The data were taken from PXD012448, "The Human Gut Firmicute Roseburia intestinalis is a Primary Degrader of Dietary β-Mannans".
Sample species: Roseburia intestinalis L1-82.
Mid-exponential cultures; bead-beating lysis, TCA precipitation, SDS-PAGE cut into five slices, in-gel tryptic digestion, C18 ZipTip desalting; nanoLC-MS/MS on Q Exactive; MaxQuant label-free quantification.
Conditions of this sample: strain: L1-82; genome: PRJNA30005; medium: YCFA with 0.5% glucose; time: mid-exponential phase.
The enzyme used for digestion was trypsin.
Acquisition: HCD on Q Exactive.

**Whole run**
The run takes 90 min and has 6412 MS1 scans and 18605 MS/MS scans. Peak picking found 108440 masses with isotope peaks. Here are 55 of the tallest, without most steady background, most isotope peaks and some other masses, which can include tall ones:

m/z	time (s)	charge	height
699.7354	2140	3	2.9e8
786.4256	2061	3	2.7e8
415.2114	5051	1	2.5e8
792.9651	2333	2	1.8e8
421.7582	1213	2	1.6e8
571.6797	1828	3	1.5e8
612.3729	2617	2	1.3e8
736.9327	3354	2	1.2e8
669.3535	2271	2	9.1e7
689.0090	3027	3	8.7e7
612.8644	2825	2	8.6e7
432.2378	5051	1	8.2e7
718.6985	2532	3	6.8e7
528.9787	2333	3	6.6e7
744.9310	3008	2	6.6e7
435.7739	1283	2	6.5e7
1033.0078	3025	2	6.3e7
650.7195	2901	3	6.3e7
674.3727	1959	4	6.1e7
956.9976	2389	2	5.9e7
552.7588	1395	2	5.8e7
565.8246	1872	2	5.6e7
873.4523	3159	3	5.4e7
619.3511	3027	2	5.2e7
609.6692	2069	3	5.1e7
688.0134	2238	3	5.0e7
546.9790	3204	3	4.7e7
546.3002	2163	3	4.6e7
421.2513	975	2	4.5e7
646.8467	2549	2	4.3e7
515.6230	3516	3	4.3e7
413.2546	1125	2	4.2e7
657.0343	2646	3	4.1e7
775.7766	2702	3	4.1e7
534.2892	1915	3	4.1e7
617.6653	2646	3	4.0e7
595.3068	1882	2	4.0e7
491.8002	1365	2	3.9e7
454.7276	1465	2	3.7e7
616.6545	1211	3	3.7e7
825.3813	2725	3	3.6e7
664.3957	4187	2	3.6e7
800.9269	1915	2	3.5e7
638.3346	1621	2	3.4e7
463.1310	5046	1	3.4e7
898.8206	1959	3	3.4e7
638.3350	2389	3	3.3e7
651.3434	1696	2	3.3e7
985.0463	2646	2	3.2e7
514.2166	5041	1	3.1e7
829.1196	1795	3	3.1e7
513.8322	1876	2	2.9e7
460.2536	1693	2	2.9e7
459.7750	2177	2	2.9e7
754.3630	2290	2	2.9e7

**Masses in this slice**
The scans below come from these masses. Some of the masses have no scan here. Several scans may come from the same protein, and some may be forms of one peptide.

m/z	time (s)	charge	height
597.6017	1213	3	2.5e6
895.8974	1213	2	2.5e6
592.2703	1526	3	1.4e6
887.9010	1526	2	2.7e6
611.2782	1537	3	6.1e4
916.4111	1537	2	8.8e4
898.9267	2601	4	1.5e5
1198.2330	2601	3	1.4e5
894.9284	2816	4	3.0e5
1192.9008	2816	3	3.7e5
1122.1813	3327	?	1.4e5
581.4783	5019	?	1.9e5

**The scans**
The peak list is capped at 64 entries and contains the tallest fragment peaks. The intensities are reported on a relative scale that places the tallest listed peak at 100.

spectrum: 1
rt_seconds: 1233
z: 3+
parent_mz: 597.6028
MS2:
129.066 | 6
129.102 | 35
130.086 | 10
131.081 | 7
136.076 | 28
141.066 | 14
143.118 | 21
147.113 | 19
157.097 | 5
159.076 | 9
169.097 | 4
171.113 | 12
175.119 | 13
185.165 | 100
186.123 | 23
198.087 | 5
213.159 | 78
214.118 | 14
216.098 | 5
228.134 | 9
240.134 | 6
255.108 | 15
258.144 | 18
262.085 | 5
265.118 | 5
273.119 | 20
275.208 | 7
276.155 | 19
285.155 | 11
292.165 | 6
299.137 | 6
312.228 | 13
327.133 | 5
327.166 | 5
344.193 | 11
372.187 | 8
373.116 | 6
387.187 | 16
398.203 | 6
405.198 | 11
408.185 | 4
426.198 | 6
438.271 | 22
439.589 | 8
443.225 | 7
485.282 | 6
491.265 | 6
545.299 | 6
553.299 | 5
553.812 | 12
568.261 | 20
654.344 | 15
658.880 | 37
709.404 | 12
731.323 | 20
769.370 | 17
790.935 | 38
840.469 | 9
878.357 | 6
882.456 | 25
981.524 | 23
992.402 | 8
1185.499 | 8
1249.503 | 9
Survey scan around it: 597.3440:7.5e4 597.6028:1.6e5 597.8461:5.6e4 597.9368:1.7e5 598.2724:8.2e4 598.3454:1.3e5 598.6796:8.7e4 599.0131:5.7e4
Potential peptides:
* GTNVAVGAENM(ox)YYEEK - very strong, 99%
Source protein: Triosephosphate isomerase (tpiA, C7GDN1)
Ions assigned: y1 147.113, y2 276.155, y3 405.198, y4 568.261, y5 731.323, y6 878.357, y7 992.402, y10 1249.503, b2 159.076, b3 273.119, b4 372.187, b5 443.225, y1-H2O 129.102, y1-NH3 130.086, y2-H2O 258.144, y3-H2O 387.187, y10-CH4SO 1185.499, b2-H2O 141.066, b3-H2O 255.108, b5-NH3 426.198, a2 131.081, a4 344.193, int AVG 228.134, int NVA 285.155, imm. Y 136.076

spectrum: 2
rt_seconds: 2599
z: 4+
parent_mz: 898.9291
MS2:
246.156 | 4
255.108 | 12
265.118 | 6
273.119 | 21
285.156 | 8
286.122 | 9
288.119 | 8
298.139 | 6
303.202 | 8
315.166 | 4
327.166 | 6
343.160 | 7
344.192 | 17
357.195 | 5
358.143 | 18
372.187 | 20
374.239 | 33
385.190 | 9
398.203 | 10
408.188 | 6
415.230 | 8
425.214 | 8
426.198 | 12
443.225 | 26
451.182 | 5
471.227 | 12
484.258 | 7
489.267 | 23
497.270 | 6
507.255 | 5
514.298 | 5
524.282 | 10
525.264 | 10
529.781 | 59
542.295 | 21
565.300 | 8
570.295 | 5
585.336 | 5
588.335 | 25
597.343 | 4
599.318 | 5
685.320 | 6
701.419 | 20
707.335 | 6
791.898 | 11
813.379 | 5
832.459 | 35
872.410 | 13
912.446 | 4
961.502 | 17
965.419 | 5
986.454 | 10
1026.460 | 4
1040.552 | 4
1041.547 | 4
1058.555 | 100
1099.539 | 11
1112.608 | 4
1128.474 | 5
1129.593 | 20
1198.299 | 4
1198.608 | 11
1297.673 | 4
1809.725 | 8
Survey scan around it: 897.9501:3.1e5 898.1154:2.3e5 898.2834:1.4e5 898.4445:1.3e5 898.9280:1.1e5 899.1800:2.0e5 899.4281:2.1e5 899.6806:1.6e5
Against scan 1, this peptide measures about 1801.90 Da heavier. Recurring here: scan 1's b3, b4 and b5.
Potential peptides:
* GTNVAVGAENM(ox)YYEEKGAYTGEIAPEMLVDAGVK - strong, 90%
Source protein: Triosephosphate isomerase (tpiA, C7GDN1)
Ions assigned: y3 303.202, y4 374.239, y5 489.267, y6 588.335, y7 701.419, y8 832.459, y9 961.502, y10 1058.555, y10 2+ 529.781, y11 1129.593, y11 2+ 565.300, b3 273.119, b4 372.187, b5 443.225, b6 542.295, b7 599.318, y10-H2O 1040.552, b3-H2O 255.108, b5-H2O 425.214, b5-NH3 426.198, b6-H2O 524.282, b6-NH3 525.264, a4 344.192, a5 415.230, a6 514.298, int YT 265.118, int NVA 285.156, int TGE 288.119, int APE 298.139, int TNV 315.166, int VDAG 343.160, int PEM 358.143, int YTGE 451.182, int PEML 471.227, int PEMLV 570.295, int PEMLVD 685.320, y10-H2O 13C 1041.547
Likely co-fragmented peptide: TIPGMVVINPADDVEAR (2+), giving y2 246.156, y8 872.410, y9 986.454, y10 1099.539, y11 1198.608, y12 1297.673

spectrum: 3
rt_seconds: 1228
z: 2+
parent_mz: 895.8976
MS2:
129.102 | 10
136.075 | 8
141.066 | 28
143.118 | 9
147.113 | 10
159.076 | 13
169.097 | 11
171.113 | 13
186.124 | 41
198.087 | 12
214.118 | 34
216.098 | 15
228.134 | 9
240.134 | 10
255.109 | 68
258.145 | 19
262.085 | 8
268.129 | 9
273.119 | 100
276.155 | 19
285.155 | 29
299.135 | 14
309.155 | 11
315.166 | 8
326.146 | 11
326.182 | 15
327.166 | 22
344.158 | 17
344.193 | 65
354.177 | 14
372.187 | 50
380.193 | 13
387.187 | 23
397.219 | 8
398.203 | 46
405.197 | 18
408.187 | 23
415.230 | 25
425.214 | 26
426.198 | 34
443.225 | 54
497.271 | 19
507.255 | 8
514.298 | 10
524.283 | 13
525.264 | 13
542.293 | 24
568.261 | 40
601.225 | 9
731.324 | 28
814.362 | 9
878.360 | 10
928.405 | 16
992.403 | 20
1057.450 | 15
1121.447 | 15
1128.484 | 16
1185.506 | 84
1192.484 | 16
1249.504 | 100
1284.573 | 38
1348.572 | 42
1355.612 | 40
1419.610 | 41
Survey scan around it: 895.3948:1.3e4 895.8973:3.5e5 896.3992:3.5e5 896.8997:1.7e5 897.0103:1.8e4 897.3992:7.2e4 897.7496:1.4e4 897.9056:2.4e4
Same neutral mass as scan 1, at another charge and at about the same time. The peaks in common include scan 1's y1, y2, y3, y4, y5, y6, y7 and y10.
Potential peptides:
* GTNVAVGAENM(ox)YYEEK - very strong, 99%
Source protein: Triosephosphate isomerase (tpiA, C7GDN1)
Ions assigned: y1 147.113, y2 276.155, y3 405.197, y4 568.261, y5 731.324, y6 878.360, y7 992.403, y8 1121.447, y9 1192.484, y10 1249.504, y11 1348.572, y12 1419.610, b2 159.076, b3 273.119, b4 372.187, b5 443.225, b6 542.293, y1-H2O 129.102, y2-H2O 258.145, y3-H2O 387.187, y6-CH4SO 814.362, y7-CH4SO 928.405, y8-CH4SO 1057.450, y9-CH4SO 1128.484, y10-CH4SO 1185.506, y11-CH4SO 1284.573, y12-CH4SO 1355.612, b2-H2O 141.066, b3-H2O 255.109, b4-H2O 354.177, b5-H2O 425.214, b5-NH3 426.198, b6-H2O 524.283, b6-NH3 525.264, a4 344.193, a5 415.230, a6 514.298, int VA-CO 143.118, int VA 171.113, int NV-CO 186.124, int TN-H2O 198.087, int NV 214.118, int TN 216.098, int AVG 228.134, int NM(ox) 262.085, int NVA 285.155, int TNV 315.166, imm. Y 136.075

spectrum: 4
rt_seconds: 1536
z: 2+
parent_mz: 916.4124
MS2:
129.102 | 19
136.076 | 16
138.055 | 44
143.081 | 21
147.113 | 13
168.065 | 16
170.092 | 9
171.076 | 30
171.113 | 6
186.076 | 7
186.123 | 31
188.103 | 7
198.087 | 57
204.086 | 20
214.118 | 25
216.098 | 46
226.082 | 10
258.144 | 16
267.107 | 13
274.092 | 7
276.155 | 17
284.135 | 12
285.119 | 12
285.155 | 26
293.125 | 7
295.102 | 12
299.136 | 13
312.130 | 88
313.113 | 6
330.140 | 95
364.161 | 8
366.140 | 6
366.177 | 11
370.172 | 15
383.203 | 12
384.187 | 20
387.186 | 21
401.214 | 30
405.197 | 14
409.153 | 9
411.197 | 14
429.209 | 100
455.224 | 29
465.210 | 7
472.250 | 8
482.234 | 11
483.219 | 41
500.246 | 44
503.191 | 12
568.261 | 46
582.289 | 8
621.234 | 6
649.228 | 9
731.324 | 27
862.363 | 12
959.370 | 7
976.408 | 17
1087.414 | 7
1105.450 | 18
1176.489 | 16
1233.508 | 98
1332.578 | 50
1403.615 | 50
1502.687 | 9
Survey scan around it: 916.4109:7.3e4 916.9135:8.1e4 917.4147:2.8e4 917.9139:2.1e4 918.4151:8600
Compared with scan 1, the neutral mass is about 41.02 Da heavier. The peaks in common include that scan's y1, y2, y3, y4 and y5.
Potential peptides:
* (cam)-GTNVAVGAENMYYEEK - weak, 55%
* none of these - weak, 45%
Source protein: Triosephosphate isomerase (tpiA, C7GDN1), if the peptide is right
Ions assigned: y1 147.113, y2 276.155, y3 405.197, y4 568.261, y5 731.324, y6 862.363, y7 976.408, y8 1105.450, y9 1176.489, y10 1233.508, y11 1332.578, y12 1403.615, y13 1502.687, b2 216.098, b3 330.140, b4 429.209, b5 500.246, y1-H2O 129.102, y2-H2O 258.144, y3-H2O 387.186, b2-H2O 198.087, b3-H2O 312.130, b3-NH3 313.113, b4-H2O 411.197, b5-H2O 482.234, b5-NH3 483.219, b6-NH3 582.289, a2 188.103, a4 401.214, a5 472.250, int VA 171.113, int NV-CO 186.123, int NV 214.118, int NVA 285.155, int NMY 409.153, imm. Y 136.076

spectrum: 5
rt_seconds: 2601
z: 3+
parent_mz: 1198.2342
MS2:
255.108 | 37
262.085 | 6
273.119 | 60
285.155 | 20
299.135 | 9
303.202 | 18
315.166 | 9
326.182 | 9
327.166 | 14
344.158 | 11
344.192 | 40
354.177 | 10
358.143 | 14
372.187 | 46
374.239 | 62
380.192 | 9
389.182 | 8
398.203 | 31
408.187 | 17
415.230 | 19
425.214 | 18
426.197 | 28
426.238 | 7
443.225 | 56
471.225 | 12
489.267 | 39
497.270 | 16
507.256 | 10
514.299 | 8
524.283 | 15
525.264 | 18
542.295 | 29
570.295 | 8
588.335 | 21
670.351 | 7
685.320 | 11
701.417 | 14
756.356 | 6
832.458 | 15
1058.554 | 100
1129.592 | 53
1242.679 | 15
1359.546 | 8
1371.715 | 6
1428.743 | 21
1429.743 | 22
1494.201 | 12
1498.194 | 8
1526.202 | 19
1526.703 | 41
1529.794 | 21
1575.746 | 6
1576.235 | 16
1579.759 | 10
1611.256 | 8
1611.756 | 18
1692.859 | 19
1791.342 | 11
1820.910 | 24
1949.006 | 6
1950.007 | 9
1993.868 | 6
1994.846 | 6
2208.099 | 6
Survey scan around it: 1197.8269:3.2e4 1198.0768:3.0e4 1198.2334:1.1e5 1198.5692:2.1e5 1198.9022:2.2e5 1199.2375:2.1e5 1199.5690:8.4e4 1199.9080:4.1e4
Same neutral mass as scan 2, at another charge and at about the same time. Shared peaks include scan 2's y3, y4, y5, y6, y7, y8, y10 and y11.
Potential peptides:
* GTNVAVGAENM(ox)YYEEKGAYTGEIAPEMLVDAGVK - very strong, 99%
Source protein: Triosephosphate isomerase (tpiA, C7GDN1)
Ions assigned: y3 303.202, y4 374.239, y5 489.267, y6 588.335, y7 701.417, y8 832.458, y10 1058.554, y11 1129.592, y12 1242.679, y13 1371.715, y14 1428.743, y15 1529.794, y16 1692.859, y18 1820.910, y19 1949.006, y28 2+ 1526.202, y29 2+ 1575.746, y30 2+ 1611.256, b3 273.119, b4 372.187, b5 443.225, b6 542.295, b8 670.351, y28-CH4SO 2+ 1494.201, b3-H2O 255.108, b4-H2O 354.177, b5-H2O 425.214, b5-NH3 426.197, b6-H2O 524.283, b6-NH3 525.264, a4 344.192, a5 415.230, a6 514.299, int NM(ox) 262.085, int NVA 285.155, int TNV 315.166, int PEM 358.143, int PEML 471.225, int PEMLV 570.295, int PEMLVD 685.320, y14 13C 1429.743, y28 2+ 13C 1526.703, y29 2+ 13C 1576.235, y30 2+ 13C 1611.756, y19 13C 1950.007

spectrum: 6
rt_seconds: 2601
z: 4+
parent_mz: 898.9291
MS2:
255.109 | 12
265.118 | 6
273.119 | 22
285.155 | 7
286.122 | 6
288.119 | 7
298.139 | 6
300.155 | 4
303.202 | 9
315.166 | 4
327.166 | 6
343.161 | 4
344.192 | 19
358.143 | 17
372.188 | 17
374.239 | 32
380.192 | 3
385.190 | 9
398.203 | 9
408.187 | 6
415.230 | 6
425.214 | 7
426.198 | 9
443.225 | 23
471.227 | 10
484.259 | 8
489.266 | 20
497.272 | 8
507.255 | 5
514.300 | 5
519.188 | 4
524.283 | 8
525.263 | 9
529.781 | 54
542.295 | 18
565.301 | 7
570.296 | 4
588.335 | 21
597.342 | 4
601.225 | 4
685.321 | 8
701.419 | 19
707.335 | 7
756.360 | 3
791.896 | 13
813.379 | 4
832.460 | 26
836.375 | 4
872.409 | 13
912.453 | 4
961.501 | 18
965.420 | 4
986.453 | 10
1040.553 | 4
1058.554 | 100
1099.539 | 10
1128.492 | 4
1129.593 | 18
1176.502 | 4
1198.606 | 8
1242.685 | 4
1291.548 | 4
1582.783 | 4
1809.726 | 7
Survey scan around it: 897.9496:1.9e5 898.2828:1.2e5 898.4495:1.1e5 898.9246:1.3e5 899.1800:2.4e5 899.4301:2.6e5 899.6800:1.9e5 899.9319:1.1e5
The same precursor as scan 2 and at about the same time. The peaks in common include that scan's y6, y7, y8, y9, y10, y10 2+, y11 and y11 2+.
Potential peptides:
* GTNVAVGAENM(ox)YYEEKGAYTGEIAPEMLVDAGVK - strong, 90%
Source protein: Triosephosphate isomerase (tpiA, C7GDN1)
Ions assigned: y3 303.202, y4 374.239, y5 489.266, y6 588.335, y7 701.419, y8 832.460, y9 961.501, y10 1058.554, y10 2+ 529.781, y11 1129.593, y11 2+ 565.301, y12 1242.685, b3 273.119, b4 372.188, b5 443.225, b6 542.295, y10-H2O 1040.553, b3-H2O 255.109, b5-H2O 425.214, b5-NH3 426.198, b6-H2O 524.283, b6-NH3 525.263, a4 344.192, a5 415.230, a6 514.300, int YT 265.118, int NVA 285.155, int TGE 288.119, int APE 298.139, int GEI 300.155, int TNV 315.166, int VDAG 343.161, int PEM 358.143, int PEML 471.227, int PEMLV 570.296, int PEMLVD 685.321
Likely co-fragmented peptide: TIPGMVVINPADDVEAR (2+), giving y8 872.409, y9 986.453, y10 1099.539, y11 1198.606, y15 1582.783

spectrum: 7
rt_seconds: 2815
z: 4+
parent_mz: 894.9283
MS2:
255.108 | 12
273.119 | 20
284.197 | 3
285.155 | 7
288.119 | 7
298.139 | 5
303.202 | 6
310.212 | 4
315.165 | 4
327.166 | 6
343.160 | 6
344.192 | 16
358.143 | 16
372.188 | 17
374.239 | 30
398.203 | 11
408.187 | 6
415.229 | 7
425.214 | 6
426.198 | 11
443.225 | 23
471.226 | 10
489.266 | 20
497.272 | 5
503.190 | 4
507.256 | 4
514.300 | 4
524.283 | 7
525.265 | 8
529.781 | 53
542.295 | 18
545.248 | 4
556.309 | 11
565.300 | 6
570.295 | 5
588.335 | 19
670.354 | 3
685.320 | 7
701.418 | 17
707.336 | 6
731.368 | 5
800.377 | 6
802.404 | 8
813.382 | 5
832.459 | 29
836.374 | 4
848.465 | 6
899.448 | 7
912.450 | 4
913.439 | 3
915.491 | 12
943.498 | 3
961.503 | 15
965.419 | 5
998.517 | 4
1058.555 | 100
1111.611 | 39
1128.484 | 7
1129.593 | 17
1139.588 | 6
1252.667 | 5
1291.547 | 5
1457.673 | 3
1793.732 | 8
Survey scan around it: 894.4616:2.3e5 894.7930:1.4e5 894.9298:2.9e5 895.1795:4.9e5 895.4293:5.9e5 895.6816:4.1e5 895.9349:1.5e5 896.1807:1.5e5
Against scan 5, this peptide measures about 16.00 Da lighter. The peaks in common include that scan's y3, y4, y5, y6, y7, y8, y10 and y11.
Potential peptides:
* GTNVAVGAENMYYEEKGAYTGEIAPEMLVDAGVK - strong, 90%
Source protein: Triosephosphate isomerase (tpiA, C7GDN1)
Ions assigned: y3 303.202, y4 374.239, y5 489.266, y6 588.335, y7 701.418, y8 832.459, y9 961.503, y10 1058.555, y10 2+ 529.781, y11 1129.593, y11 2+ 565.300, b3 273.119, b4 372.188, b5 443.225, b6 542.295, b8 670.354, b10 913.439, y9-H2O 943.498, b3-H2O 255.108, b5-H2O 425.214, b5-NH3 426.198, b6-H2O 524.283, b6-NH3 525.265, a4 344.192, a5 415.229, a6 514.300, int NVA 285.155, int TGE 288.119, int APE 298.139, int TNV 315.165, int VDAG 343.160, int PEM 358.143, int PEML 471.226, int PEMLV 570.295, int PEMLVD 685.320

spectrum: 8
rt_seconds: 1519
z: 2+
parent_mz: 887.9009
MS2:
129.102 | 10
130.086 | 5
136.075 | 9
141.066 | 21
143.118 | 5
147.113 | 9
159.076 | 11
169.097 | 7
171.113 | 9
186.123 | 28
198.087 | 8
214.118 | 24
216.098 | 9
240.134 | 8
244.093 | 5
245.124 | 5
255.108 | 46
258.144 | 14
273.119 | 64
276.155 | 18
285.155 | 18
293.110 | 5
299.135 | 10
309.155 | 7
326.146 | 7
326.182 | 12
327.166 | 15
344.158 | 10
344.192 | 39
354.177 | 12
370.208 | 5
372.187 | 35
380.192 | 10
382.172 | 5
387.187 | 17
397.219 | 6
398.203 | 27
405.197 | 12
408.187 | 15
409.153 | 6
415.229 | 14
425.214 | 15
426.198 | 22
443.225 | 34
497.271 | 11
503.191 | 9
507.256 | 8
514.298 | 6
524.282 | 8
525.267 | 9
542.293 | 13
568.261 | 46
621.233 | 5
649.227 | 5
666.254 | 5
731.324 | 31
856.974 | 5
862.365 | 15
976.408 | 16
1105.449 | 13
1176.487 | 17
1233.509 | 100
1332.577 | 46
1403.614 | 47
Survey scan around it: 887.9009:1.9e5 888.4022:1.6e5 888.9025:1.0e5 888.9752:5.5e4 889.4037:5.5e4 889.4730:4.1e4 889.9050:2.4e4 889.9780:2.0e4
Compared with scan 3, the neutral mass is about 15.99 Da lighter. Recurring here: that scan's b4, b5, b6, y1, y2, y3, y4 and y5. Moved by the same mass: scan 3's y6 to 862.365, y7 to 976.408, y8 to 1105.449, y9 to 1176.487, y10 to 1233.509.
Potential peptides:
* GTNVAVGAENMYYEEK - very strong, 99%
Source protein: Triosephosphate isomerase (tpiA, C7GDN1)
Ions assigned: y1 147.113, y2 276.155, y3 405.197, y4 568.261, y5 731.324, y6 862.365, y7 976.408, y8 1105.449, y9 1176.487, y10 1233.509, y11 1332.577, y12 1403.614, b2 159.076, b3 273.119, b4 372.187, b5 443.225, b6 542.293, y1-H2O 129.102, y1-NH3 130.086, y2-H2O 258.144, y3-H2O 387.187, b2-H2O 141.066, b3-H2O 255.108, b4-H2O 354.177, b5-H2O 425.214, b5-NH3 426.198, b6-H2O 524.282, b6-NH3 525.267, a3 245.124, a4 344.192, a5 415.229, a6 514.298, int VA-CO 143.118, int VA 171.113, int NV-CO 186.123, int TN-H2O 198.087, int NV 214.118, int TN 216.098, int EN 244.093, int NVA 285.155, int YE 293.110, int NMY 409.153, imm. Y 136.075

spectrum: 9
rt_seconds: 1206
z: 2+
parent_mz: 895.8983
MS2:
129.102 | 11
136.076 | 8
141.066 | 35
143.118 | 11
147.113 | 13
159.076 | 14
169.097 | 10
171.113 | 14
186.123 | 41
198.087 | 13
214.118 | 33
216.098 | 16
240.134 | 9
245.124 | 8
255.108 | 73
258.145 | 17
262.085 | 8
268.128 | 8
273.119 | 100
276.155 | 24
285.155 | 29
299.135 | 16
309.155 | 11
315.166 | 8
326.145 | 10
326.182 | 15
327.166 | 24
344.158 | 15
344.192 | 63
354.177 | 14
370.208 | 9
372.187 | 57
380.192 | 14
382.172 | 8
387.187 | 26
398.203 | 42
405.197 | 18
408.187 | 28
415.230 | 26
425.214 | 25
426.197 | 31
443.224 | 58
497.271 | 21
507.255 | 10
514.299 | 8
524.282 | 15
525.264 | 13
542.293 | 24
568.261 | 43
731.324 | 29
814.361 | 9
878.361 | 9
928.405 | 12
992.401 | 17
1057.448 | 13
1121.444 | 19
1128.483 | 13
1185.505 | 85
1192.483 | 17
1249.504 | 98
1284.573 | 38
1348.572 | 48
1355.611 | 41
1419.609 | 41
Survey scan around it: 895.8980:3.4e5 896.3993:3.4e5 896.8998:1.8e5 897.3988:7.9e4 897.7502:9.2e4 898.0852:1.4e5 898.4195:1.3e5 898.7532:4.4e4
The same precursor as scan 3 and at about the same time. The peaks in common include that scan's y5, y6, y7, y8, y9, y10, y11 and y12.
Potential peptides:
* GTNVAVGAENM(ox)YYEEK - very strong, 99%
Source protein: Triosephosphate isomerase (tpiA, C7GDN1)
Ions assigned: y1 147.113, y2 276.155, y3 405.197, y4 568.261, y5 731.324, y6 878.361, y7 992.401, y8 1121.444, y9 1192.483, y10 1249.504, y11 1348.572, y12 1419.609, b2 159.076, b3 273.119, b4 372.187, b5 443.224, b6 542.293, y1-H2O 129.102, y2-H2O 258.145, y3-H2O 387.187, y6-CH4SO 814.361, y7-CH4SO 928.405, y8-CH4SO 1057.448, y9-CH4SO 1128.483, y10-CH4SO 1185.505, y11-CH4SO 1284.573, y12-CH4SO 1355.611, b2-H2O 141.066, b3-H2O 255.108, b4-H2O 354.177, b5-H2O 425.214, b5-NH3 426.197, b6-H2O 524.282, b6-NH3 525.264, a3 245.124, a4 344.192, a5 415.230, a6 514.299, int VA-CO 143.118, int VA 171.113, int NV-CO 186.123, int TN-H2O 198.087, int NV 214.118, int TN 216.098, int NM(ox) 262.085, int NVA 285.155, int TNV 315.166, imm. Y 136.076

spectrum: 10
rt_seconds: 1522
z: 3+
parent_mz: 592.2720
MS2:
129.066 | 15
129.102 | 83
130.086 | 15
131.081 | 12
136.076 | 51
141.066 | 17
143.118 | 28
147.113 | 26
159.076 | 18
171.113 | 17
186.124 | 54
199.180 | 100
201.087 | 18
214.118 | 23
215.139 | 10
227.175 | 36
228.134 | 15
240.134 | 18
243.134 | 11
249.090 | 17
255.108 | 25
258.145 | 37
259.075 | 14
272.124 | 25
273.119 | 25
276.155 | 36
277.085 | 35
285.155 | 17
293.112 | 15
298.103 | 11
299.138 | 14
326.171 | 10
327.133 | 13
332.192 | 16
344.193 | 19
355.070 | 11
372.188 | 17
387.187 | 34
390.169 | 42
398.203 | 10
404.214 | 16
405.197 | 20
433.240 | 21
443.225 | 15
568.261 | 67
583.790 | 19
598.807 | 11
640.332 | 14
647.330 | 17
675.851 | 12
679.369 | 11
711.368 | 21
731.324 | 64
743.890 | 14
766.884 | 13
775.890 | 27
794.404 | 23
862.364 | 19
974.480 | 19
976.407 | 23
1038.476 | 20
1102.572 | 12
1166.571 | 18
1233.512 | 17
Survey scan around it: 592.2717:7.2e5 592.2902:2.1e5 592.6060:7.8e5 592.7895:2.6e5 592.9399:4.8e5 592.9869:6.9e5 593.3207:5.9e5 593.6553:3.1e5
Same neutral mass as scan 8, in a different charge state and at about the same time. Recurring here: scan 8's y1, y2, y3, y4, y5, y6, y7 and y10.
Potential peptides:
* GTNVAVGAENMYYEEK - very strong, 99%
Source protein: Triosephosphate isomerase (tpiA, C7GDN1)
Ions assigned: y1 147.113, y2 276.155, y3 405.197, y4 568.261, y5 731.324, y6 862.364, y7 976.407, y10 1233.512, b2 159.076, b3 273.119, b4 372.188, b5 443.225, y1-H2O 129.102, y1-NH3 130.086, y2-H2O 258.145, y3-H2O 387.187, b2-H2O 141.066, b3-H2O 255.108, a2 131.081, a4 344.193, int AVG 228.134, int NVA 285.155, imm. Y 136.076
Likely co-fragmented peptide: LLEAAIKDM(ox)ETITGQK (3+), giving b2 227.175, y3 332.192, y4 433.240, y9 1038.476, y10 1166.571

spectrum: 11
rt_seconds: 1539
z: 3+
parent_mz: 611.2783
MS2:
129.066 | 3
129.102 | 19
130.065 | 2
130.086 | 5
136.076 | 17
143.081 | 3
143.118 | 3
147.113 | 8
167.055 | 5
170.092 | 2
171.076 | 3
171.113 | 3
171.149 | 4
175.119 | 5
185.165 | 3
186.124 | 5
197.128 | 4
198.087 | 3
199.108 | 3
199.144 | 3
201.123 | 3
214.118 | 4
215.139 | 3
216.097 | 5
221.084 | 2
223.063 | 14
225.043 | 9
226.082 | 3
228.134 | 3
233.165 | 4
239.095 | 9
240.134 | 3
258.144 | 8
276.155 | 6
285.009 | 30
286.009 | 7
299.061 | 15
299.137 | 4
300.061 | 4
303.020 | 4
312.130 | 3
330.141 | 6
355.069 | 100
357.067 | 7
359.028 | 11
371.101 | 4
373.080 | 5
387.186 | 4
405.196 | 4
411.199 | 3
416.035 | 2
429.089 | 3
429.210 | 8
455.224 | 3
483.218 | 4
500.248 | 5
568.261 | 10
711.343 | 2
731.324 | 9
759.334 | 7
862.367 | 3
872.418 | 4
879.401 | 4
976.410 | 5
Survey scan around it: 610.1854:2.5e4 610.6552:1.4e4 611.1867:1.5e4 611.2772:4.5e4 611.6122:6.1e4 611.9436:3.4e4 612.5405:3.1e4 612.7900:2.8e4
Compared with scan 10, this peptide measures about 57.02 Da heavier. Recurring here: scan 10's y1, y2, y3, y4, y5, y6 and y7. Shifted by that mass: that scan's b2 to 216.097, b3 to 330.141, b4 to 429.210, b5 to 500.248.
Potential peptides:
* (cam)-GTNVAVGAENMYYEEK - moderate, 70%
* none of these - very weak, 30%
Source protein: Triosephosphate isomerase (tpiA, C7GDN1), if the peptide is right
Ions assigned: y1 147.113, y2 276.155, y3 405.196, y4 568.261, y5 731.324, y6 862.367, y7 976.410, b2 216.097, b3 330.141, b4 429.210, b5 500.248, y1-H2O 129.102, y1-NH3 130.086, y2-H2O 258.144, y3-H2O 387.186, b2-H2O 198.087, b3-H2O 312.130, b4-H2O 411.199, b5-NH3 483.218, int AVG 228.134, imm. Y 136.076

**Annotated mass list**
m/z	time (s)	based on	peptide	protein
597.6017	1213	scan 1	GTNVAVGAENM(ox)YYEEK	tpiA
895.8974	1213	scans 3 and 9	GTNVAVGAENM(ox)YYEEK	tpiA
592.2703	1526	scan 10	GTNVAVGAENMYYEEK	tpiA
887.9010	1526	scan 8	GTNVAVGAENMYYEEK	tpiA
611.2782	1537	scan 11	(cam)-GTNVAVGAENMYYEEK (uncertain)	tpiA, if the peptide is right
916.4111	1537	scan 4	(cam)-GTNVAVGAENMYYEEK (uncertain)	tpiA, if the peptide is right
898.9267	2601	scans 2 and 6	GTNVAVGAENM(ox)YYEEKGAYTGEIAPEMLVDAGVK	tpiA
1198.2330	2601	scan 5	GTNVAVGAENM(ox)YYEEKGAYTGEIAPEMLVDAGVK	tpiA
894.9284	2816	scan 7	GTNVAVGAENMYYEEKGAYTGEIAPEMLVDAGVK	tpiA
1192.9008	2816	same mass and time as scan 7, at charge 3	GTNVAVGAENMYYEEKGAYTGEIAPEMLVDAGVK	tpiA
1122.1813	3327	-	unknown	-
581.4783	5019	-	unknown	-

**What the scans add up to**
- Scans 1, 2, 3, 5, 6, 7, 8, 9 and 10: 2 peptides of Triosephosphate isomerase (tpiA, C7GDN1). These scans cover residues 56-89 of its 249 residues. Scans 4 and 11 may belong here too.